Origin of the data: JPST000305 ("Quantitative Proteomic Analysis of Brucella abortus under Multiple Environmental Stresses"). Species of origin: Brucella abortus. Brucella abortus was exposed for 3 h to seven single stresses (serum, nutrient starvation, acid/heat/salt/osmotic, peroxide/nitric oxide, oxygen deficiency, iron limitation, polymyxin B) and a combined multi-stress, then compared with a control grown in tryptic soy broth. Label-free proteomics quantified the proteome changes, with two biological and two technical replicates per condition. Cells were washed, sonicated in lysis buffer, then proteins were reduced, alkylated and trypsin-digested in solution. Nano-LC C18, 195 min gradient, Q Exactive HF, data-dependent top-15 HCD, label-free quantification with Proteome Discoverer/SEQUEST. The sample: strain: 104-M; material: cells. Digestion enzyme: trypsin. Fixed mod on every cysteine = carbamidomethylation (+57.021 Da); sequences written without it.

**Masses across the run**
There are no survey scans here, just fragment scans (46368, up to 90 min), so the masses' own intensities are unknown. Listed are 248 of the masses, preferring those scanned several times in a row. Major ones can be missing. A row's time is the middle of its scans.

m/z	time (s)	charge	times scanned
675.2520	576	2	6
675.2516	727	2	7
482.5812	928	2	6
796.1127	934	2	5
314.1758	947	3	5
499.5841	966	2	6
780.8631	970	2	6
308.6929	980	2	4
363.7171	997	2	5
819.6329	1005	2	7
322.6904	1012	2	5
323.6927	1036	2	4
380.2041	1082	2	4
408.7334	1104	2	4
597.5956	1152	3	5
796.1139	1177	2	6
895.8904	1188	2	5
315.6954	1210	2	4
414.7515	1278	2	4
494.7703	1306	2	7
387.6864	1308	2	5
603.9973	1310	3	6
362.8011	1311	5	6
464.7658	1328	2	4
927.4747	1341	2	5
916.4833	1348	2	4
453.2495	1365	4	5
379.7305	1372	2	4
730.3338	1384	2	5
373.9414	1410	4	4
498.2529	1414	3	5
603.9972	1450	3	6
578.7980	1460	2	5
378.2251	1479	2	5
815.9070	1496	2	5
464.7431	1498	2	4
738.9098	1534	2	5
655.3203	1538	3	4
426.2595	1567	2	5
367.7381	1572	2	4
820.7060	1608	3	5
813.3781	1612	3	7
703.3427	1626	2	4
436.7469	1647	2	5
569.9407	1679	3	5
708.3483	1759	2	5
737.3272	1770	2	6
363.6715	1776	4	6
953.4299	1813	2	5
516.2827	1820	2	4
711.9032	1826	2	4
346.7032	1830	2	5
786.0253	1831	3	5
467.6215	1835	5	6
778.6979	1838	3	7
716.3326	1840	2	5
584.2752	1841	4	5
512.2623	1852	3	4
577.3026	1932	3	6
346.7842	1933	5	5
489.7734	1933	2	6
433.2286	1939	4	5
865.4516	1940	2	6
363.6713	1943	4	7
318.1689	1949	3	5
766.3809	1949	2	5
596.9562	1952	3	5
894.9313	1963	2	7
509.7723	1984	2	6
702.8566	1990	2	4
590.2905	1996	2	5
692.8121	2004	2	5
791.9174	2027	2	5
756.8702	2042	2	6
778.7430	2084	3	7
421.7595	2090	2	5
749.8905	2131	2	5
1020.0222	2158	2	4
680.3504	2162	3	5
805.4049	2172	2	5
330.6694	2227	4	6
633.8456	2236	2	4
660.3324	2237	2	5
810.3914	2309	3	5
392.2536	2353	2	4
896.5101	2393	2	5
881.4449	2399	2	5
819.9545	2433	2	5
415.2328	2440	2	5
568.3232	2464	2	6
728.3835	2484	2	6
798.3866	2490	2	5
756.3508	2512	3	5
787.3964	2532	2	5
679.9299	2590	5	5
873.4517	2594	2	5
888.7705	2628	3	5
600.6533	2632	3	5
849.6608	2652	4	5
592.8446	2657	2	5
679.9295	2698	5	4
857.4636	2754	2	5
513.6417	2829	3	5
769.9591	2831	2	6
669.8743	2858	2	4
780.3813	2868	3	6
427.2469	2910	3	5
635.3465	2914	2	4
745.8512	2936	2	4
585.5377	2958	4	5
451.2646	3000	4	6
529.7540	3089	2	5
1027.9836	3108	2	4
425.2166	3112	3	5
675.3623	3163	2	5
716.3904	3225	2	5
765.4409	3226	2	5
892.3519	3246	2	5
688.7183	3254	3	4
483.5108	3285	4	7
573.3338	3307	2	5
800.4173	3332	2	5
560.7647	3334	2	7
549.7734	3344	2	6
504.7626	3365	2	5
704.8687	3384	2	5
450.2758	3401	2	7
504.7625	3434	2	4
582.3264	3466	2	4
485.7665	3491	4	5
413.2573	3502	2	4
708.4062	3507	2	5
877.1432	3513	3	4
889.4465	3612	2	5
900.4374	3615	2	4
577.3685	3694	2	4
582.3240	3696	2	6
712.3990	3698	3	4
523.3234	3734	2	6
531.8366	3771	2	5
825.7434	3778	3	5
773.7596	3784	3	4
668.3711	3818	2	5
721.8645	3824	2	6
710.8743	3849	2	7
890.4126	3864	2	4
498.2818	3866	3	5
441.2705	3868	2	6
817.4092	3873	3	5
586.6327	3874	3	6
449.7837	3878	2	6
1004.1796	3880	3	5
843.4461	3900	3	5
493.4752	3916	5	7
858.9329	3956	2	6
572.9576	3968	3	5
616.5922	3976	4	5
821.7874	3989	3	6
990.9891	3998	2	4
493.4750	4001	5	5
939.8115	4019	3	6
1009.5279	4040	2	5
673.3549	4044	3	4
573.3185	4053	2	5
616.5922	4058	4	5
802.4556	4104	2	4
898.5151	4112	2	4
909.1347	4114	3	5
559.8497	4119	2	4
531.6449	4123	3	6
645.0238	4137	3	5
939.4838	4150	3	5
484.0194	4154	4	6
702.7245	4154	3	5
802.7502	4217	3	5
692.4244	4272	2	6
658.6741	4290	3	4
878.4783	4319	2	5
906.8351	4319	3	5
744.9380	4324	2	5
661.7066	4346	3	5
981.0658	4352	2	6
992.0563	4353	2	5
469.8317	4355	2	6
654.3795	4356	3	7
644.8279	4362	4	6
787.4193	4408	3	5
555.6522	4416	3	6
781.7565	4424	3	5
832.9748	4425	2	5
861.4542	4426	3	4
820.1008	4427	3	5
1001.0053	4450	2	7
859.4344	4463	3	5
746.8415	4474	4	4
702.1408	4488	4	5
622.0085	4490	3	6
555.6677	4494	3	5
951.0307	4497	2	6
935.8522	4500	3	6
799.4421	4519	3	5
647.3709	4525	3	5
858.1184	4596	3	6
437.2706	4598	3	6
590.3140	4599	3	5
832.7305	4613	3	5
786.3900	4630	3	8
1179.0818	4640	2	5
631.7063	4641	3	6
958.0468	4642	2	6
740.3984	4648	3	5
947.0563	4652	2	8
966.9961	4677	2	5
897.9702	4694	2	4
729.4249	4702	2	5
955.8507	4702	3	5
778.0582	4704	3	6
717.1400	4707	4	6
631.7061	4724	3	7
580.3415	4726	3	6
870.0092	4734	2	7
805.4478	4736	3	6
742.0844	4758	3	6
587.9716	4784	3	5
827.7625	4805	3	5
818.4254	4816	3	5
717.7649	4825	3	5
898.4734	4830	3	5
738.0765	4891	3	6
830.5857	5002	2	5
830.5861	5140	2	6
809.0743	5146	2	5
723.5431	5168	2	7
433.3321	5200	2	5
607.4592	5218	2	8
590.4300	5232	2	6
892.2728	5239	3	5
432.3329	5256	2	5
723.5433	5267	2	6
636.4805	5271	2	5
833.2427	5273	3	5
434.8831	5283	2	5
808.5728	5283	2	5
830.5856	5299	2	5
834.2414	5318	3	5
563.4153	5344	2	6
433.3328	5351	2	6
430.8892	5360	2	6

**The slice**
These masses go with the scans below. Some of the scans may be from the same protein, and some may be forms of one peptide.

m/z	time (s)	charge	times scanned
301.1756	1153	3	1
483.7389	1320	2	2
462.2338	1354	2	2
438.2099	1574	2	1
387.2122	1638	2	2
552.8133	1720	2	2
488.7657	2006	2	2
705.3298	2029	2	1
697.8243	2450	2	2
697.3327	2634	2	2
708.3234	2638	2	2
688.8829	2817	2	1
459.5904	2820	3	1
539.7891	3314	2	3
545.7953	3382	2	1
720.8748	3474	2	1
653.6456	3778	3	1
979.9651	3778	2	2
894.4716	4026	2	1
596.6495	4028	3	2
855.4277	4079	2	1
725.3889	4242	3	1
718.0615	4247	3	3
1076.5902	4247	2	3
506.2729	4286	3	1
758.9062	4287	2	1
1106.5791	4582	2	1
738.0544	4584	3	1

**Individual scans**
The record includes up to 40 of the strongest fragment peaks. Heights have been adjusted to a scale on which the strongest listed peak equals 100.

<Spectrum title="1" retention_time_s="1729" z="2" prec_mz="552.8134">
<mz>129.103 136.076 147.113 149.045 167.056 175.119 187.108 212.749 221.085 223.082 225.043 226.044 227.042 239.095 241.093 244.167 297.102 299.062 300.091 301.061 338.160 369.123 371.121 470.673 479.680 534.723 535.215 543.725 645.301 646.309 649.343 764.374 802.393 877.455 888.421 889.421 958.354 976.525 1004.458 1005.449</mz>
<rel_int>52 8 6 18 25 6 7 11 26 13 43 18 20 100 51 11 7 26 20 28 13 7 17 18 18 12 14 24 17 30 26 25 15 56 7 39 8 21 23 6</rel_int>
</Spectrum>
Top hit: KVLDQAAGFR
Reliability: confident, 99%
Peak annotations:
| m/z | ion |
|---|---|
| 175.119 | y1 |
| 649.343 | y6 |
| 764.374 | y7 |
| 877.455 | y8 |
| 976.525 | y9 |

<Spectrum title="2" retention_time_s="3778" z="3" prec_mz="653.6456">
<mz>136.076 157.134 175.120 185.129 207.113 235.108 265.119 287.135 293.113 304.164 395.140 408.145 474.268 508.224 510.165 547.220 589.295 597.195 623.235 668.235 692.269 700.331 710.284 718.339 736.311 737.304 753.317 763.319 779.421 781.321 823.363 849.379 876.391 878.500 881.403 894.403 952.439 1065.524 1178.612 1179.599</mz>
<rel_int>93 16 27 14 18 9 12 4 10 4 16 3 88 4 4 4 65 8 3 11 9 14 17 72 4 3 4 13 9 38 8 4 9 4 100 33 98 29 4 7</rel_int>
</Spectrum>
Top hit: LASDCYALLAYEDGLER
Reliability: confident, 99%
Peak annotations:
| m/z | ion |
|---|---|
| 136.076 | imm Y |
| 157.134 | a2 |
| 175.120 | y1 |
| 185.129 | b2 |
| 207.113 | YA-CO internal |
| 235.108 | YA internal |
| 265.119 | YE-CO internal |
| 287.135 | y2-NH3 |
| 293.113 | YE internal |
| 304.164 | y2 |
| 395.140 | CYA internal |
| 474.268 | y4 |
| 508.224 | CYAL internal |
| 510.165 | DCYA internal |
| 547.220 | b5 |
| 589.295 | y5 |
| 692.269 | b6-H2O |
| 700.331 | y6-H2O |
| 710.284 | b6 |
| 718.339 | y6 |
| 781.321 | b7 |
| 876.391 | b8-H2O |
| 881.403 | y7 |
| 894.403 | b8 |
| 952.439 | y8 |
| 1065.524 | y9 |
| 1178.612 | y10 |

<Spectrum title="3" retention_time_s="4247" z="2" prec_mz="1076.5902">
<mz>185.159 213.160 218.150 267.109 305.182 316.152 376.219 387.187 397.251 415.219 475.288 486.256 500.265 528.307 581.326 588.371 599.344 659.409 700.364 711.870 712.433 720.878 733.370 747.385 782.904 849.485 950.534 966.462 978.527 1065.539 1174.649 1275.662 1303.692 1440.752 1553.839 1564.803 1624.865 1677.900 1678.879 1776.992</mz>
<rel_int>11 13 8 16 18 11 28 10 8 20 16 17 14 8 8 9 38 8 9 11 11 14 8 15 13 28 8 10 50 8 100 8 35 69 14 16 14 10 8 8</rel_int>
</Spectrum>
Top hit: VLSDIAIHEPEAFAALVASAK
Reliability: confident, 99%
Peak annotations:
| m/z | ion |
|---|---|
| 213.160 | b2 |
| 218.150 | y2 |
| 267.109 | HE internal |
| 305.182 | y3 |
| 316.152 | LSD internal |
| 376.219 | y4 |
| 387.187 | SDIA internal |
| 415.219 | b4 |
| 475.288 | y5 |
| 528.307 | b5 |
| 581.326 | b6-H2O |
| 588.371 | y6 |
| 599.344 | b6 |
| 659.409 | y7 |
| 711.870 | b13²⁺ |
| 720.878 | y14²⁺ |
| 747.385 | b14²⁺ |
| 782.904 | b15²⁺ |
| 849.485 | b8 |
| 950.534 | a9 |
| 978.527 | b9 |
| 1174.649 | y12 |
| 1275.662 | b12 |
| 1303.692 | y13 |
| 1440.752 | y14 |
| 1553.839 | y15 |
| 1564.803 | b15 |
| 1624.865 | y16 |
| 1677.900 | b16 |

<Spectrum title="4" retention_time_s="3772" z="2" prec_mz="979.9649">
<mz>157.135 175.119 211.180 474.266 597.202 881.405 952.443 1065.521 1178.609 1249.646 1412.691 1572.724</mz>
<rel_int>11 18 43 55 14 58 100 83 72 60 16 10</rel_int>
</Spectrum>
Same neutral mass as scan 2, in a different charge state and at about the same time. Recurring here: that scan's y1, y4, y7, y8, y9 and y10.
Top hit: LASDCYALLAYEDGLER
Reliability: confident, 99%
Peak annotations:
| m/z | ion |
|---|---|
| 157.135 | a2 |
| 175.119 | y1 |
| 474.266 | y4 |
| 881.405 | y7 |
| 952.443 | y8 |
| 1065.521 | y9 |
| 1178.609 | y10 |
| 1249.646 | y11 |
| 1412.691 | y12 |
| 1572.724 | y13 |

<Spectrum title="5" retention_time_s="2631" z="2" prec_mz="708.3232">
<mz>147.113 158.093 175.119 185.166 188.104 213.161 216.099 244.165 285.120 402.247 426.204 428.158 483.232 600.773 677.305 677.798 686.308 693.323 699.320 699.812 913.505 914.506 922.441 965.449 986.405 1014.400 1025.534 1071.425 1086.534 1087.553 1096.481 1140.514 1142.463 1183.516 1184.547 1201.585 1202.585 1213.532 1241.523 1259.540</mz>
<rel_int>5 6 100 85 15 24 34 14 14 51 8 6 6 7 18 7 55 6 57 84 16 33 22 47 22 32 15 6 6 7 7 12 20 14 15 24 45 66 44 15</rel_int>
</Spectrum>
Top hit: NTSMPNAFEGAVR with a sodium ion in place of a proton (+21.982 Da); the site is not settled
Reliability: doubtful, 25%
Peak annotations:
| m/z | ion |
|---|---|
| 158.093 | y1-NH3 |
| 175.119 | y1 |
| 188.104 | a2 |
| 216.099 | b2 |
| 285.120 | b3-H2O |
| 402.247 | y4 |
| 483.232 | y9-NH3²⁺ |
| 600.773 | y11²⁺ |
| 699.320 | p-H2O²⁺ |
| 699.812 | p-NH3²⁺ |
| 965.449 | y9-NH3 |
| 986.405 | a9 |
| 1014.400 | b9 |
| 1071.425 | b10 |
| 1096.481 | y10-NH3 |
| 1142.463 | b11 |
| 1183.516 | y11-NH3 |
| 1213.532 | a12 |
| 1241.523 | b12 |

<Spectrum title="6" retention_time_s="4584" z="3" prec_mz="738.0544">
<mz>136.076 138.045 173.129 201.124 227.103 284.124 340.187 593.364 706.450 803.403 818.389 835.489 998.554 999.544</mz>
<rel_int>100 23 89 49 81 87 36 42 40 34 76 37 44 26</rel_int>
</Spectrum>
Top hit: TVYDPEIPADIYELGLIYK
Reliability: fairly confident, 90%
Peak annotations:
| m/z | ion |
|---|---|
| 136.076 | imm Y |
| 173.129 | a2 |
| 201.124 | b2 |
| 227.103 | PE internal |
| 284.124 | PAD internal |
| 340.187 | PEI internal |
| 593.364 | y5 |
| 706.450 | y6 |
| 818.389 | b7 |
| 835.489 | y7 |
| 998.554 | y8 |

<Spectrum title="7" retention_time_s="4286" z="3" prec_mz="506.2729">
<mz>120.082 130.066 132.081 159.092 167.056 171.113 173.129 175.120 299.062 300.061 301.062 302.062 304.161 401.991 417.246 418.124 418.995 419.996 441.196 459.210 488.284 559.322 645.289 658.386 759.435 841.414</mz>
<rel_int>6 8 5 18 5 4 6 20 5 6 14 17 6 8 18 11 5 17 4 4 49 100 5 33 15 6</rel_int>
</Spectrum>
Top hit: WTLDELTVAAIER
Reliability: confident, 99%
Peak annotations:
| m/z | ion |
|---|---|
| 159.092 | imm W |
| 171.113 | VA internal |
| 175.120 | y1 |
| 304.161 | y2 |
| 417.246 | y3 |
| 459.210 | TLDE internal |
| 488.284 | y4 |
| 559.322 | y5 |
| 645.289 | b5 |
| 658.386 | y6 |
| 759.435 | y7 |
| 841.414 | b7-H2O |

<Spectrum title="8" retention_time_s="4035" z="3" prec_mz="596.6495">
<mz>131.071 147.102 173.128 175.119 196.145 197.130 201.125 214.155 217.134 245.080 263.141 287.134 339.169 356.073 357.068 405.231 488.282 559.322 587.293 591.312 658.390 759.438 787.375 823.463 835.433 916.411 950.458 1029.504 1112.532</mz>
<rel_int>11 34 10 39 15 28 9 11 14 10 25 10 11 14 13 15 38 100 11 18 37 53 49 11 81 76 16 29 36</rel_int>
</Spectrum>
Compared with scan 7, this peptide measures about 271.13 Da heavier. The peaks in common include that scan's y1, y4, y5, y6 and y7. Shifted by that mass: that scan's b5 to 916.411 (b7 here).
Top hit: DRWTLDELTVAAIER
Reliability: confident, 99%
Peak annotations:
| m/z | ion |
|---|---|
| 173.128 | TV-CO internal |
| 175.119 | y1 |
| 201.125 | TV internal |
| 287.134 | y2-NH3 |
| 488.282 | y4 |
| 559.322 | y5 |
| 658.390 | y6 |
| 759.438 | y7 |
| 787.375 | b6 |
| 916.411 | b7 |
| 1029.504 | b8 |
| 1112.532 | b9-H2O |

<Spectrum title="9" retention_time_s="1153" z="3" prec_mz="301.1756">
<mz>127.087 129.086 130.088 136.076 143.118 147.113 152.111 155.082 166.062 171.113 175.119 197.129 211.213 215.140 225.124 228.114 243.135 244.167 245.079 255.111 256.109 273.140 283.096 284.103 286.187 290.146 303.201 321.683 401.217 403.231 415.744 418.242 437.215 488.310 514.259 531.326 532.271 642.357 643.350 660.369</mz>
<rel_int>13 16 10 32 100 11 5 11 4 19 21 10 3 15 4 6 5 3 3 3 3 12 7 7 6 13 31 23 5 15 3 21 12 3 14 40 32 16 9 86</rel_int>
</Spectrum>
Top hit: AGIEIDRK
Reliability: confident, 99%
Peak annotations:
| m/z | ion |
|---|---|
| 130.088 | y1-NH3 |
| 147.113 | y1 |
| 152.111 | y2²⁺ |
| 286.187 | y2-NH3 |
| 321.683 | y5-H2O²⁺ |
| 401.217 | y3-NH3 |
| 415.744 | y7²⁺ |
| 418.242 | y3 |
| 514.259 | EIDR internal |
| 531.326 | y4 |
| 642.357 | y5-H2O |
| 660.369 | y5 |

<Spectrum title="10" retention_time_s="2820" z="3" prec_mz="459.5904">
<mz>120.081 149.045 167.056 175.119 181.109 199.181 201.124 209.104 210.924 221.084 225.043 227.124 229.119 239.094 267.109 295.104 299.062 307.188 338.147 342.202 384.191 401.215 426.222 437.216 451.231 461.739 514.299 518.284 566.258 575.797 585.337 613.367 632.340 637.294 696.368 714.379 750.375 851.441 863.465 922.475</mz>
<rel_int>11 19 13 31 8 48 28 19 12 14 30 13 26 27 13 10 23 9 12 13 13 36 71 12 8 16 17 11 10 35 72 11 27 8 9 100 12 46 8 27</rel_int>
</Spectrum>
Top hit: ILDLAHEALPER
Reliability: confident, 99%
Peak annotations:
| m/z | ion |
|---|---|
| 175.119 | y1 |
| 181.109 | AH-CO internal |
| 199.181 | a2 |
| 201.124 | LD-CO internal |
| 209.104 | AH internal |
| 229.119 | LD internal |
| 267.109 | HE internal |
| 338.147 | AHE internal |
| 342.202 | b3 |
| 384.191 | y3-NH3 |
| 401.215 | y3 |
| 426.222 | y7²⁺ |
| 437.216 | DLAH internal |
| 451.231 | LAHE internal |
| 461.739 | y8²⁺ |
| 514.299 | y4 |
| 518.284 | y9²⁺ |
| 575.797 | y10²⁺ |
| 585.337 | y5 |
| 632.340 | y11²⁺ |
| 696.368 | y6-H2O |
| 714.379 | y6 |
| 851.441 | y7 |
| 863.465 | b8 |
| 922.475 | y8 |

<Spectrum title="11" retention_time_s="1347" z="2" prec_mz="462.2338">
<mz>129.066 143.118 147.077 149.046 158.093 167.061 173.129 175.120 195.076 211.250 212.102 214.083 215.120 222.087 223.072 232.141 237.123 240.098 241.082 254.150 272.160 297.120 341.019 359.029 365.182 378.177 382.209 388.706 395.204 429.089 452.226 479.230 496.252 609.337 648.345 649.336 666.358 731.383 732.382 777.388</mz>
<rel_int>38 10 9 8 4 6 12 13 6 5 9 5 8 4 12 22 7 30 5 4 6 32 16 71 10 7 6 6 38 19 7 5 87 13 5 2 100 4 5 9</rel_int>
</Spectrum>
Top hit: EQGLTYGR
Reliability: confident, 99%
Peak annotations:
| m/z | ion |
|---|---|
| 158.093 | y1-NH3 |
| 175.120 | y1 |
| 232.141 | y2 |
| 240.098 | b2-H2O |
| 241.082 | b2-NH3 |
| 254.150 | GLT-H2O internal |
| 272.160 | GLT internal |
| 297.120 | b3-H2O |
| 378.177 | y3-NH3 |
| 388.706 | y7-H2O²⁺ |
| 395.204 | y3 |
| 479.230 | y4-NH3 |
| 496.252 | y4 |
| 609.337 | y5 |
| 648.345 | y6-H2O |
| 649.336 | y6-NH3 |
| 666.358 | y6 |
| 777.388 | y7-NH3 |

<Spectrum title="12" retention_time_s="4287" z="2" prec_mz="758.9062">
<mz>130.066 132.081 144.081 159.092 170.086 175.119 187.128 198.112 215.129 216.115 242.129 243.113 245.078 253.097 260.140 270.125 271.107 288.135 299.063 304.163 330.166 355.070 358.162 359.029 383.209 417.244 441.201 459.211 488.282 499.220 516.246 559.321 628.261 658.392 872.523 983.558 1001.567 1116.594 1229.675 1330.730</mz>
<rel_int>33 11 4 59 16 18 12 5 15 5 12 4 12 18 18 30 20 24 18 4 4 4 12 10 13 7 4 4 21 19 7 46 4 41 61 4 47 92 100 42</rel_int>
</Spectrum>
Same neutral mass as scan 7, at another charge and at about the same time. The peaks in common include scan 7's y1, y2, y3, y4, y5 and y6.
Top hit: WTLDELTVAAIER
Reliability: confident, 99%
Peak annotations:
| m/z | ion |
|---|---|
| 159.092 | imm W |
| 175.119 | y1 |
| 245.078 | DE internal |
| 260.140 | a2 |
| 270.125 | b2-H2O |
| 288.135 | b2 |
| 304.163 | y2 |
| 330.166 | TLD internal |
| 358.162 | LDE internal |
| 383.209 | b3-H2O |
| 417.244 | y3 |
| 459.211 | TLDE internal |
| 488.282 | y4 |
| 516.246 | b4 |
| 559.321 | y5 |
| 658.392 | y6 |
| 872.523 | y8 |
| 983.558 | y9-H2O |
| 1001.567 | y9 |
| 1116.594 | y10 |
| 1229.675 | y11 |
| 1330.730 | y12 |

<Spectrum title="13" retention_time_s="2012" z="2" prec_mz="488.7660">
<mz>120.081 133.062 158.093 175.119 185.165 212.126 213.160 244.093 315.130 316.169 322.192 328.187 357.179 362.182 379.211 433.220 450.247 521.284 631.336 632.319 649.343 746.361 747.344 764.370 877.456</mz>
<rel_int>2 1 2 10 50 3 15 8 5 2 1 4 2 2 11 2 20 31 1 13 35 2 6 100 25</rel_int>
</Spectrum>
Relative to scan 1, this peptide measures about 128.09 Da lighter. Shared peaks include scan 1's y1, y6, y7 and y8.
Top hit: VLDQAAGFR
Reliability: confident, 99%
Peak annotations:
| m/z | ion |
|---|---|
| 120.081 | imm F |
| 158.093 | y1-NH3 |
| 175.119 | y1 |
| 185.165 | a2 |
| 213.160 | b2 |
| 244.093 | DQ internal |
| 315.130 | DQA internal |
| 322.192 | y2 |
| 328.187 | b3 |
| 357.179 | LDQ internal |
| 362.182 | y3-NH3 |
| 379.211 | y3 |
| 433.220 | y4-NH3 |
| 450.247 | y4 |
| 521.284 | y5 |
| 632.319 | y6-NH3 |
| 649.343 | y6 |
| 746.361 | y7-H2O |
| 747.344 | y7-NH3 |
| 764.370 | y7 |
| 877.456 | y8 |

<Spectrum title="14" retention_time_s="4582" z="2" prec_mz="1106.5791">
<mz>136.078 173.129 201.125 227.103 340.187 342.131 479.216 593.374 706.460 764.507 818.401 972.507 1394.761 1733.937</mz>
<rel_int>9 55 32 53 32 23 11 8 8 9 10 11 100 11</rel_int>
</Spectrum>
The same neutral mass as scan 6, at another charge and at about the same time. Shared peaks include scan 6's b2, b7, y5 and y6.
Top hit: TVYDPEIPADIYELGLIYK
Reliability: fairly confident, 90%
Peak annotations:
| m/z | ion |
|---|---|
| 136.078 | imm Y |
| 173.129 | a2 |
| 201.125 | b2 |
| 227.103 | PE internal |
| 340.187 | PEI internal |
| 342.131 | DPE internal |
| 479.216 | b4 |
| 593.374 | y5 |
| 706.460 | y6 |
| 818.401 | b7 |
| 1394.761 | y12 |
| 1733.937 | y15 |

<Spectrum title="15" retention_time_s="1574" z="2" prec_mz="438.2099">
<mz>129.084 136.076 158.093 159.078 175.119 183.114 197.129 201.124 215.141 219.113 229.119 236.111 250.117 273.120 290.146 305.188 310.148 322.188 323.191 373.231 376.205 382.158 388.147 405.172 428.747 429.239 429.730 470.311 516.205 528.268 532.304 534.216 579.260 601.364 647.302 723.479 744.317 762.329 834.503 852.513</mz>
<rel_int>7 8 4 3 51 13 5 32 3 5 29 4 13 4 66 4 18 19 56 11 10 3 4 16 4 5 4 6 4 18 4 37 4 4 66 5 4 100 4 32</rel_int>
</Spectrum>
Top hit: IDIEDDR
Reliability: confident, 99%
Peak annotations:
| m/z | ion |
|---|---|
| 158.093 | y1-NH3 |
| 175.119 | y1 |
| 201.124 | a2 |
| 229.119 | b2 |
| 273.120 | y2-NH3 |
| 290.146 | y2 |
| 388.147 | y3-NH3 |
| 405.172 | y3 |
| 516.205 | y4-H2O |
| 534.216 | y4 |
| 647.302 | y5 |
| 744.317 | y6-H2O |
| 762.329 | y6 |

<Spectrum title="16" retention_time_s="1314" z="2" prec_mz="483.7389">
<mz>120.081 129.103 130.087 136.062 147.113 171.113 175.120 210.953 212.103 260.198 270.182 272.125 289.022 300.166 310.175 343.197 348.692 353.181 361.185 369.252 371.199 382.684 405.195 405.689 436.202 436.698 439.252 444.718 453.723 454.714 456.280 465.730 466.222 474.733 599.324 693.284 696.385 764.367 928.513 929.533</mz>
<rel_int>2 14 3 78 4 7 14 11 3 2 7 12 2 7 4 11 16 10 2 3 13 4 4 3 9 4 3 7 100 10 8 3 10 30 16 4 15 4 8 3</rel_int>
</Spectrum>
Top hit: no confident match

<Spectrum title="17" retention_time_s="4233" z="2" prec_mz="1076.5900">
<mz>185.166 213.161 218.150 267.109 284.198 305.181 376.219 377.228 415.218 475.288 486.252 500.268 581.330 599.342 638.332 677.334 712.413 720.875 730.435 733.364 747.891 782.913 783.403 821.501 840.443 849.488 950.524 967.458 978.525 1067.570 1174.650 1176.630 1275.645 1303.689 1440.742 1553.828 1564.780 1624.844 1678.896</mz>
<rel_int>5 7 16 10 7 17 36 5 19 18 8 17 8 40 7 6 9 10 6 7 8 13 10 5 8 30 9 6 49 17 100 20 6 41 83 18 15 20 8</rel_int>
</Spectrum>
The same precursor as scan 3 and at about the same time. Recurring here: that scan's y4, y5, y12, y13, y14, y14²⁺, y15 and y16.
Top hit: VLSDIAIHEPEAFAALVASAK
Reliability: confident, 99%
Peak annotations:
| m/z | ion |
|---|---|
| 185.166 | a2 |
| 213.161 | b2 |
| 218.150 | y2 |
| 267.109 | HE internal |
| 284.198 | ALV internal |
| 305.181 | y3 |
| 376.219 | y4 |
| 415.218 | b4 |
| 475.288 | y5 |
| 581.330 | b6-H2O |
| 599.342 | b6 |
| 638.332 | b12²⁺ |
| 712.413 | b7 |
| 720.875 | y14²⁺ |
| 730.435 | y8 |
| 782.913 | b15²⁺ |
| 849.488 | b8 |
| 950.524 | a9 |
| 978.525 | b9 |
| 1067.570 | p-H2O²⁺ |
| 1174.650 | y12 |
| 1275.645 | b12 |
| 1303.689 | y13 |
| 1440.742 | y14 |
| 1553.828 | y15 |
| 1564.780 | b15 |
| 1624.844 | y16 |

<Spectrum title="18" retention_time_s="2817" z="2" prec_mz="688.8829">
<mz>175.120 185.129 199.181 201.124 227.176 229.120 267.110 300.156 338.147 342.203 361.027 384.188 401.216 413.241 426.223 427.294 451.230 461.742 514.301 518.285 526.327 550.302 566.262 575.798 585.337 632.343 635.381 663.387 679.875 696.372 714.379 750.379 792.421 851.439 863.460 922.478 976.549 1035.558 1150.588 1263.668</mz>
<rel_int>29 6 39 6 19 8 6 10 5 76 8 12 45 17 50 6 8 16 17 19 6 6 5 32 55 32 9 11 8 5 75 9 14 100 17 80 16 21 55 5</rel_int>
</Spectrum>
Same neutral mass as scan 10, in a different charge state and at about the same time. Recurring here: that scan's y6, y7, y7²⁺, y8, y8²⁺, y9²⁺, y10²⁺ and y11²⁺.
Top hit: ILDLAHEALPER
Reliability: confident, 99%
Peak annotations:
| m/z | ion |
|---|---|
| 175.120 | y1 |
| 185.129 | LA internal |
| 199.181 | a2 |
| 201.124 | LD-CO internal |
| 227.176 | b2 |
| 229.120 | LD internal |
| 267.110 | HE internal |
| 300.156 | DLA internal |
| 338.147 | AHE internal |
| 342.203 | b3 |
| 384.188 | y3-NH3 |
| 401.216 | y3 |
| 413.241 | LDLA internal |
| 426.223 | y7²⁺ |
| 451.230 | LAHE internal |
| 461.742 | y8²⁺ |
| 514.301 | y4 |
| 518.285 | y9²⁺ |
| 526.327 | b5 |
| 575.798 | y10²⁺ |
| 585.337 | y5 |
| 632.343 | y11²⁺ |
| 663.387 | b6 |
| 679.875 | p-H2O²⁺ |
| 696.372 | y6-H2O |
| 714.379 | y6 |
| 792.421 | b7 |
| 851.439 | y7 |
| 863.460 | b8 |
| 922.478 | y8 |
| 976.549 | b9 |
| 1035.558 | y9 |
| 1150.588 | y10 |
| 1263.668 | y11 |

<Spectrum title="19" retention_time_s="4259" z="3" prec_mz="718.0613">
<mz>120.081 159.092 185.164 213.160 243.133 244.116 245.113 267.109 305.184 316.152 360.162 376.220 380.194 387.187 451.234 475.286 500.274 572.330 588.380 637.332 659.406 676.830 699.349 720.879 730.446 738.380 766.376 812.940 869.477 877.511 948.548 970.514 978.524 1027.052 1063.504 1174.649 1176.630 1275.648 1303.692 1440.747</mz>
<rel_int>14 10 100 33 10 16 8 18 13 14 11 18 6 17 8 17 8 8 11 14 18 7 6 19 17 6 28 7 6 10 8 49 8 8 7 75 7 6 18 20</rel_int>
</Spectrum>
The same neutral mass as scan 17, at another charge and at about the same time. Recurring here: scan 17's y3, y4, y5, y8, y12, y13, y14 and y14²⁺.
Top hit: VLSDIAIHEPEAFAALVASAK
Reliability: confident, 99%
Peak annotations:
| m/z | ion |
|---|---|
| 120.081 | imm F |
| 185.164 | a2 |
| 213.160 | b2 |
| 267.109 | HE internal |
| 305.184 | y3 |
| 316.152 | LSD internal |
| 376.220 | y4 |
| 380.194 | IHE internal |
| 387.187 | SDIA internal |
| 475.286 | y5 |
| 588.380 | y6 |
| 659.406 | y7 |
| 720.879 | y14²⁺ |
| 730.446 | y8 |
| 738.380 | b14-H2O²⁺ |
| 812.940 | y16²⁺ |
| 869.477 | y17²⁺ |
| 877.511 | y9 |
| 948.548 | y10 |
| 970.514 | y19²⁺ |
| 978.524 | b9 |
| 1027.052 | y20²⁺ |
| 1174.649 | y12 |
| 1275.648 | b12 |
| 1303.692 | y13 |
| 1440.747 | y14 |

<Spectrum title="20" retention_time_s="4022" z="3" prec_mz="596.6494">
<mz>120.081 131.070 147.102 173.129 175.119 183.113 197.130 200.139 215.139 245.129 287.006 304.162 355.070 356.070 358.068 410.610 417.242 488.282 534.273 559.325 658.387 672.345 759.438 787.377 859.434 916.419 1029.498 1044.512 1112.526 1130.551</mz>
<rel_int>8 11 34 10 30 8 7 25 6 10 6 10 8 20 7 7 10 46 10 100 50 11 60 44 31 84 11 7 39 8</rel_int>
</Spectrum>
Same precursor as scan 8 and at about the same time. Shared peaks include that scan's b6, b7, b8, y1, y4, y5, y6 and y7.
Top hit: DRWTLDELTVAAIER
Reliability: confident, 99%
Peak annotations:
| m/z | ion |
|---|---|
| 175.119 | y1 |
| 197.130 | TL-H2O internal |
| 215.139 | TL internal |
| 304.162 | y2 |
| 417.242 | y3 |
| 488.282 | y4 |
| 559.325 | y5 |
| 658.387 | y6 |
| 672.345 | b5 |
| 759.438 | y7 |
| 787.377 | b6 |
| 916.419 | b7 |
| 1029.498 | b8 |
| 1112.526 | b9-H2O |
| 1130.551 | b9 |

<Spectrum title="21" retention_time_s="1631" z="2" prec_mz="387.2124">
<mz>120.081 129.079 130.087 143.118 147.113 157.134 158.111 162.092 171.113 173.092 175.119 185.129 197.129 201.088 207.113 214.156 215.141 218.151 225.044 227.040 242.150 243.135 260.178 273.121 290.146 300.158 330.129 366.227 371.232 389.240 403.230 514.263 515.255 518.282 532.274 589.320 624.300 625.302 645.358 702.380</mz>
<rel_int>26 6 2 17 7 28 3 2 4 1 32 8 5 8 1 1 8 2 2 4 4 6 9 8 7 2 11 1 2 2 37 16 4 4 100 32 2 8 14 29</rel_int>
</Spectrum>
Relative to scan 9, the neutral mass is about 128.09 Da lighter. Shifted by that mass: that scan's y3 to 290.146 (y2 here), y4 to 403.230 (y3 here), y5 to 532.274 (y4 here).
Top hit: AGIEIDR
Reliability: confident, 99%
Peak annotations:
| m/z | ion |
|---|---|
| 143.118 | GI-CO internal |
| 171.113 | GI internal |
| 175.119 | y1 |
| 214.156 | a3 |
| 215.141 | IE-CO internal |
| 242.150 | b3 |
| 243.135 | IE internal |
| 273.121 | y2-NH3 |
| 290.146 | y2 |
| 300.158 | GIE internal |
| 403.230 | y3 |
| 514.263 | y4-H2O |
| 532.274 | y4 |
| 645.358 | y5 |
| 702.380 | y6 |

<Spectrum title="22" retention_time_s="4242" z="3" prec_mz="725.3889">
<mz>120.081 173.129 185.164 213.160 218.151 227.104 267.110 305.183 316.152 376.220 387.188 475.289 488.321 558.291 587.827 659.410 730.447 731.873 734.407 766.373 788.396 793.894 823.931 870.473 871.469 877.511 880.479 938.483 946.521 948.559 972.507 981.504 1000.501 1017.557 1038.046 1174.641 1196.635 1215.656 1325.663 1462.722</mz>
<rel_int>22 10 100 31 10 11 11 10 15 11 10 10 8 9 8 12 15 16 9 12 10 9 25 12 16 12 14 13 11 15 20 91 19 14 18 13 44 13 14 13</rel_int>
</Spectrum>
Relative to scan 3, the neutral mass is about 21.98 Da heavier. Recurring here: scan 3's b2, y2, y3, y4, y5, y7 and y12. Shifted by that mass, divided by the ion's charge: that scan's b9 to 1000.501, b15²⁺ to 793.894, y13 to 1325.663, y14 to 1462.722, y14²⁺ to 731.873.
Top hit: VLSDIAIHEPEAFAALVASAK and a sodium ion in place of a proton (+21.982 Da), position not fixed by the fragments
Reliability: fairly confident, 90%
Peak annotations:
| m/z | ion |
|---|---|
| 120.081 | imm F |
| 185.164 | a2 |
| 213.160 | b2 |
| 218.151 | y2 |
| 227.104 | PE internal |
| 305.183 | y3 |
| 316.152 | LSD internal |
| 376.220 | y4 |
| 387.188 | SDIA internal |
| 475.289 | y5 |
| 587.827 | y12²⁺ |
| 659.410 | y7 |
| 730.447 | y8 |
| 731.873 | y14²⁺ |
| 793.894 | b15²⁺ |
| 823.931 | y16²⁺ |
| 871.469 | y17-H2O²⁺ |
| 877.511 | y9 |
| 880.479 | y17²⁺ |
| 948.559 | y10 |
| 972.507 | y19-H2O²⁺ |
| 981.504 | y19²⁺ |
| 1000.501 | b9 |
| 1038.046 | y20²⁺ |
| 1174.641 | y12 |
| 1325.663 | y13 |
| 1462.722 | y14 |

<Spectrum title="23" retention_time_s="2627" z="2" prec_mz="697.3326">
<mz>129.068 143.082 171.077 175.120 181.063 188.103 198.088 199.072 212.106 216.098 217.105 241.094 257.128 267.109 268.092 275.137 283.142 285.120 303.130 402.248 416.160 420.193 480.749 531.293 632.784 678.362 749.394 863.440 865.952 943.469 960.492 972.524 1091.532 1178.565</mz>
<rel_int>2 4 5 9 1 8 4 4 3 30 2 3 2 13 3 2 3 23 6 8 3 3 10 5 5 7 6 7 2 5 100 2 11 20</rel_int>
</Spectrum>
Top hit: NTSMPNAFEGAVR
Reliability: confident, 99%
Peak annotations:
| m/z | ion |
|---|---|
| 129.068 | GA internal |
| 175.120 | y1 |
| 188.103 | a2 |
| 198.088 | b2-H2O |
| 199.072 | b2-NH3 |
| 216.098 | b2 |
| 275.137 | a3 |
| 283.142 | PNA internal |
| 285.120 | b3-H2O |
| 303.130 | b3 |
| 402.248 | y4 |
| 416.160 | b4-H2O |
| 480.749 | y9²⁺ |
| 531.293 | y5 |
| 678.362 | y6 |
| 749.394 | y7 |
| 863.440 | y8 |
| 943.469 | y9-NH3 |
| 960.492 | y9 |
| 1091.532 | y10 |
| 1178.565 | y11 |

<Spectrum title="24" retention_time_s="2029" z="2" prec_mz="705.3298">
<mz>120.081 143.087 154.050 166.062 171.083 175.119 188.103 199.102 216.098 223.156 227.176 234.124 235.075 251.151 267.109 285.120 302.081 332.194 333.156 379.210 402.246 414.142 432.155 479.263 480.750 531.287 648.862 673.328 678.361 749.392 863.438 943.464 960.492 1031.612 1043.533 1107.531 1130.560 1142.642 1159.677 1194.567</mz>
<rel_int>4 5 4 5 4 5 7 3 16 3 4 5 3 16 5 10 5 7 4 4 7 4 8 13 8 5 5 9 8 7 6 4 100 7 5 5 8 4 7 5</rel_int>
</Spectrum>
Against scan 23, this peptide measures about 15.99 Da heavier. Recurring here: that scan's y1, y4, y5, y6, y7, y8, y9 and y9²⁺. Moved by the same mass: that scan's y10 to 1107.531, y11 to 1194.567.
Top hit: NTSM[+15.9949]PNAFEGAVR
Reliability: confident, 99%
Peak annotations:
| m/z | ion |
|---|---|
| 120.081 | imm F |
| 175.119 | y1 |
| 188.103 | a2 |
| 216.098 | b2 |
| 235.075 | SM[+15.9949] internal |
| 285.120 | b3-H2O |
| 333.156 | NAF internal |
| 402.246 | y4 |
| 432.155 | b4-H2O |
| 480.750 | y9²⁺ |
| 531.287 | y5 |
| 673.328 | p-CH4SO²⁺ |
| 678.361 | y6 |
| 749.392 | y7 |
| 863.438 | y8 |
| 943.464 | y9-NH3 |
| 960.492 | y9 |
| 1043.533 | y10-CH4SO |
| 1107.531 | y10 |
| 1130.560 | y11-CH4SO |
| 1194.567 | y11 |

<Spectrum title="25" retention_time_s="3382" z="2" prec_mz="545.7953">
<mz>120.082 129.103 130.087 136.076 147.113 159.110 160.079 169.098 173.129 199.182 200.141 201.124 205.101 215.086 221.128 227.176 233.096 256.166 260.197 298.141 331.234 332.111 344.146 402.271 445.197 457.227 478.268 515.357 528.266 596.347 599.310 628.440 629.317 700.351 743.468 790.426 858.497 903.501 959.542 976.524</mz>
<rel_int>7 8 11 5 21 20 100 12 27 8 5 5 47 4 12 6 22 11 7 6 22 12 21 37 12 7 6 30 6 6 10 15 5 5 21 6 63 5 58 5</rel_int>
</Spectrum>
Top hit: MTDDIIAALK
Reliability: confident, 99%
Peak annotations:
| m/z | ion |
|---|---|
| 129.103 | y1-H2O |
| 130.087 | y1-NH3 |
| 147.113 | y1 |
| 199.182 | II-CO internal |
| 205.101 | a2 |
| 215.086 | b2-H2O |
| 227.176 | II internal |
| 233.096 | b2 |
| 256.166 | IAA internal |
| 260.197 | y2 |
| 331.234 | y3 |
| 332.111 | TDD internal |
| 344.146 | DDI internal |
| 402.271 | y4 |
| 445.197 | TDDI internal |
| 457.227 | DDII internal |
| 515.357 | y5 |
| 628.440 | y6 |
| 743.468 | y7 |
| 858.497 | y8 |
| 959.542 | y9 |

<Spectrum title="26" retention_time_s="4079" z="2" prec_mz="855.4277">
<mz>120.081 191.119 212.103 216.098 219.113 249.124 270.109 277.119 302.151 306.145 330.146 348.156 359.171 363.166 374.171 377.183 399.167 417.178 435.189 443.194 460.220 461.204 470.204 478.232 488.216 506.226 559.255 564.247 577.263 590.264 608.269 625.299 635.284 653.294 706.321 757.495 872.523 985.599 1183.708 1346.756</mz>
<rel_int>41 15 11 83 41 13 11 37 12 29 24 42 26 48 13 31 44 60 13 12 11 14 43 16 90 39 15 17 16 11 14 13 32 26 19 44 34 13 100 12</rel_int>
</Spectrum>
Top hit: no reliable match

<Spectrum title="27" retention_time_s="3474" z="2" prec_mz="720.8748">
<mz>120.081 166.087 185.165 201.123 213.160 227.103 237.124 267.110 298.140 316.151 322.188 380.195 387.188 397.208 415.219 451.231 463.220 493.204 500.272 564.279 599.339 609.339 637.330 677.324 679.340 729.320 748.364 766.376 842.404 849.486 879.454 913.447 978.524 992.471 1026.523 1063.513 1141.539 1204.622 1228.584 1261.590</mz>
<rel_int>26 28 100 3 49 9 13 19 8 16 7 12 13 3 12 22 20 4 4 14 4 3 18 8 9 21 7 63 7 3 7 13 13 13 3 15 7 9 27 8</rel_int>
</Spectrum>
Relative to scan 19, this peptide measures about 711.43 Da lighter. Recurring here: scan 19's b2 and b9. Moved by the same mass: that scan's y9 to 166.087 (y1 here), y10 to 237.124 (y2 here), y12 to 463.220 (y4 here), y14 to 729.320 (y6 here).
Top hit: VLSDIAIHEPEAF
Reliability: confident, 99%
Peak annotations:
| m/z | ion |
|---|---|
| 120.081 | imm F |
| 166.087 | y1 |
| 185.165 | a2 |
| 201.123 | LS internal |
| 213.160 | b2 |
| 227.103 | EP internal |
| 237.124 | y2 |
| 267.110 | HE internal |
| 298.140 | PEA internal |
| 316.151 | LSD internal |
| 322.188 | AIH internal |
| 380.195 | IHE internal |
| 387.188 | SDIA internal |
| 397.208 | b4-H2O |
| 415.219 | b4 |
| 451.231 | AIHE internal |
| 463.220 | y4 |
| 493.204 | HEPE internal |
| 599.339 | b6 |
| 729.320 | y6 |
| 842.404 | y7 |
| 849.486 | b8 |
| 913.447 | y8 |
| 978.524 | b9 |
| 1026.523 | y9 |
| 1141.539 | y10 |
| 1204.622 | b11 |
| 1228.584 | y11 |

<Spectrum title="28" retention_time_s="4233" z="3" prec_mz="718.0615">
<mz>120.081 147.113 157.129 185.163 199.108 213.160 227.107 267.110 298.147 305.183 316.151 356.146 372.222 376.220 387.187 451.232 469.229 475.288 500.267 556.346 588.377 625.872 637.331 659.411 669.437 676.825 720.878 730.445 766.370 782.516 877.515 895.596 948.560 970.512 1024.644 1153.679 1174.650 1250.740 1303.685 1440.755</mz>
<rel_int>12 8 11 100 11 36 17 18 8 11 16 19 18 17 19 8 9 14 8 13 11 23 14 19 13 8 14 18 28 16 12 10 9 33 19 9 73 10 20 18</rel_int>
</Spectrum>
Same precursor as scan 19 and at about the same time. Shared peaks include scan 19's y8, y9, y10, y12, y13, y14, y14²⁺ and y19²⁺.
Top hit: VLSDIAIHEPEAFAALVASAK
Reliability: confident, 99%
Peak annotations:
| m/z | ion |
|---|---|
| 120.081 | imm F |
| 147.113 | y1 |
| 185.163 | a2 |
| 213.160 | b2 |
| 267.110 | HE internal |
| 305.183 | y3 |
| 316.151 | LSD internal |
| 356.146 | EPE internal |
| 376.220 | y4 |
| 387.187 | SDIA internal |
| 451.232 | AIHE internal |
| 475.288 | y5 |
| 588.377 | y6 |
| 659.411 | y7 |
| 720.878 | y14²⁺ |
| 730.445 | y8 |
| 877.515 | y9 |
| 948.560 | y10 |
| 970.512 | y19²⁺ |
| 1174.650 | y12 |
| 1303.685 | y13 |
| 1440.755 | y14 |
Probably mixed in: AIPEEILLAIGPAK, charge 2, m/z 717.93; its peaks: y4 372.222, y6 556.346, y8 782.516, y9 895.596, y10 1024.644, y11 1153.679, y12 1250.740

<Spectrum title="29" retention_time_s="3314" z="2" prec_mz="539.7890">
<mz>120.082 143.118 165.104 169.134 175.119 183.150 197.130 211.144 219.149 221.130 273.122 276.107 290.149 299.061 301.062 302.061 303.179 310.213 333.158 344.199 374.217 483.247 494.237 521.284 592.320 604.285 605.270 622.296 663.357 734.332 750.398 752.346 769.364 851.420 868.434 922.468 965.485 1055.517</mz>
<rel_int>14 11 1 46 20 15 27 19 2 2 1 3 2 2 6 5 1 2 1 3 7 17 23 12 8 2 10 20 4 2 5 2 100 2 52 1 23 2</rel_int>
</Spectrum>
Top hit: LPVFQGFDR
Reliability: confident, 99%
Peak annotations:
| m/z | ion |
|---|---|
| 120.082 | imm F |
| 169.134 | PV-CO internal |
| 175.119 | y1 |
| 183.150 | a2 |
| 197.130 | PV internal |
| 211.144 | b2 |
| 273.122 | y2-NH3 |
| 290.149 | y2 |
| 310.213 | b3 |
| 333.158 | FQG internal |
| 344.199 | PVF internal |
| 483.247 | y8²⁺ |
| 494.237 | y4 |
| 604.285 | y5-H2O |
| 605.270 | y5-NH3 |
| 622.296 | y5 |
| 769.364 | y6 |
| 868.434 | y7 |
| 965.485 | y8 |

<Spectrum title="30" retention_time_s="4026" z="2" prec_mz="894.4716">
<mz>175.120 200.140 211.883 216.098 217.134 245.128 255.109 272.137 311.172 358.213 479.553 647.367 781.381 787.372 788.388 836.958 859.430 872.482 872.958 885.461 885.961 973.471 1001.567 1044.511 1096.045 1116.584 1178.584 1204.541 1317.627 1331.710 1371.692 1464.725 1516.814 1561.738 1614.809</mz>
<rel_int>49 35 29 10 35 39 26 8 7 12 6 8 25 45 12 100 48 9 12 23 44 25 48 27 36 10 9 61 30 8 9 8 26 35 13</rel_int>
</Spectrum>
Relative to scan 12, this peptide measures about 271.13 Da heavier. The peaks in common include scan 12's y1, y9 and y10. Shifted by that mass: that scan's b4 to 787.372 (b6 here).
Top hit: DRWTLDELTVAAIER
Reliability: fairly confident, 90%
Peak annotations:
| m/z | ion |
|---|---|
| 175.120 | y1 |
| 255.109 | b2-NH3 |
| 272.137 | b2 |
| 787.372 | b6 |
| 836.958 | y14²⁺ |
| 885.461 | p-H2O²⁺ |
| 885.961 | p-NH3²⁺ |
| 1001.567 | y9 |
| 1116.584 | y10 |
| 1371.692 | b12 |
| 1516.814 | y13 |

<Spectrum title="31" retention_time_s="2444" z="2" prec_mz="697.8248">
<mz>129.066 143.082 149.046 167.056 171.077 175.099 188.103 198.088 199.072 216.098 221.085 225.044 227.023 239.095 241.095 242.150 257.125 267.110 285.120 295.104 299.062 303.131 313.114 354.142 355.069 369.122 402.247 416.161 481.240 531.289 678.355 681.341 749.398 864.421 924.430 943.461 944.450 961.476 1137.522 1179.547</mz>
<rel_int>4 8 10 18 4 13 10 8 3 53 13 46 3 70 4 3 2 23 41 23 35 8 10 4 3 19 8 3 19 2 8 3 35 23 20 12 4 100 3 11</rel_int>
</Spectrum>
Against scan 23, the neutral mass is about 0.98 Da heavier. The peaks in common include that scan's b2, b3, y4, y5, y6 and y7. Moved by the same mass, divided by the ion's charge: that scan's y8 to 864.421, y9 to 961.476, y9²⁺ to 481.240, y11 to 1179.547.
Top hit: NTSMPN[+0.9840]AFEGAVR
Reliability: confident, 99%
Peak annotations:
| m/z | ion |
|---|---|
| 129.066 | GA internal |
| 188.103 | a2 |
| 198.088 | b2-H2O |
| 199.072 | b2-NH3 |
| 216.098 | b2 |
| 285.120 | b3-H2O |
| 303.131 | b3 |
| 402.247 | y4 |
| 416.161 | b4-H2O |
| 481.240 | y9²⁺ |
| 531.289 | y5 |
| 678.355 | y6 |
| 749.398 | y7 |
| 864.421 | y8 |
| 943.461 | y9-H2O |
| 944.450 | y9-NH3 |
| 961.476 | y9 |
| 1179.547 | y11 |

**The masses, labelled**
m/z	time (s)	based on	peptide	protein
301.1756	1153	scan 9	AGIEIDRK	rplT
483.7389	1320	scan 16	unassigned	-
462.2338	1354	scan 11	EQGLTYGR	rplT
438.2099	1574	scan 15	IDIEDDR	MIP18 family-like domain-containing protein (Q57DH6)
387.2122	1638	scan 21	AGIEIDR	rplT
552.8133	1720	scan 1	KVLDQAAGFR	rplT
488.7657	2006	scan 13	VLDQAAGFR	rplT
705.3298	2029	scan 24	NTSM[+15.9949]PNAFEGAVR	rplT
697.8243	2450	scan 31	NTSMPN[+0.9840]AFEGAVR	rplT
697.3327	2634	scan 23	NTSMPNAFEGAVR	rplT
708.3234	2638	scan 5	NTSMPNAFEGAVR and a sodium ion in place of a proton (+21.982 Da), position not fixed by the fragments (only a guess)	rplT, if the peptide is right
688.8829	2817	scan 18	ILDLAHEALPER	Cytoplasmic protein (Q578R7)
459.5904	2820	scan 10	ILDLAHEALPER	Cytoplasmic protein (Q578R7)
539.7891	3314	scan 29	LPVFQGFDR	Cytoplasmic protein (Q578R7)
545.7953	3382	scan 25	MTDDIIAALK	MIP18 family-like domain-containing protein (Q57DH6)
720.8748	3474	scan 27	VLSDIAIHEPEAF	rplT
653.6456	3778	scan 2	LASDCYALLAYEDGLER	Cytoplasmic protein (Q578R7)
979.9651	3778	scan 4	LASDCYALLAYEDGLER	Cytoplasmic protein (Q578R7)
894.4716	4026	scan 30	DRWTLDELTVAAIER	Cytoplasmic protein (Q578R7)
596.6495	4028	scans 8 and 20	DRWTLDELTVAAIER	Cytoplasmic protein (Q578R7)
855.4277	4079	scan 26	unassigned	-
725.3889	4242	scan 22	VLSDIAIHEPEAFAALVASAK + a sodium ion in place of a proton (+21.982 Da) (site open)	rplT
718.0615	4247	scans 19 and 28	VLSDIAIHEPEAFAALVASAK	rplT
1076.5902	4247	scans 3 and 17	VLSDIAIHEPEAFAALVASAK	rplT
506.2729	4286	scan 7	WTLDELTVAAIER	Cytoplasmic protein (Q578R7)
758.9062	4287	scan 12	WTLDELTVAAIER	Cytoplasmic protein (Q578R7)
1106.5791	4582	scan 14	TVYDPEIPADIYELGLIYK	MIP18 family-like domain-containing protein (Q57DH6)
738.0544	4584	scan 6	TVYDPEIPADIYELGLIYK	MIP18 family-like domain-containing protein (Q57DH6)

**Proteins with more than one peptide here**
- Scans 1, 3, 9, 11, 13, 17, 19, 21, 22, 23, 24, 27, 28 and 31: 8 peptides of Large ribosomal subunit protein bL20 (rplT, Q57AE2). These scans cover residues 16-25, 71-78, 86-114 and 122-134 of its 134 residues. Scan 5 may belong here too.
- Scans 2, 4, 7, 8, 10, 12, 18, 20, 29 and 30: 5 peptides of Cytoplasmic protein (BruAb2_0443, Q578R7). These scans cover residues 39-47, 53-81 and 113-127 of its 136 residues.
- Scans 6, 14, 15 and 25: 3 peptides of MIP18 family-like domain-containing protein (BruAb1_0944, Q57DH6). These scans cover residues 42-77 of its 139 residues.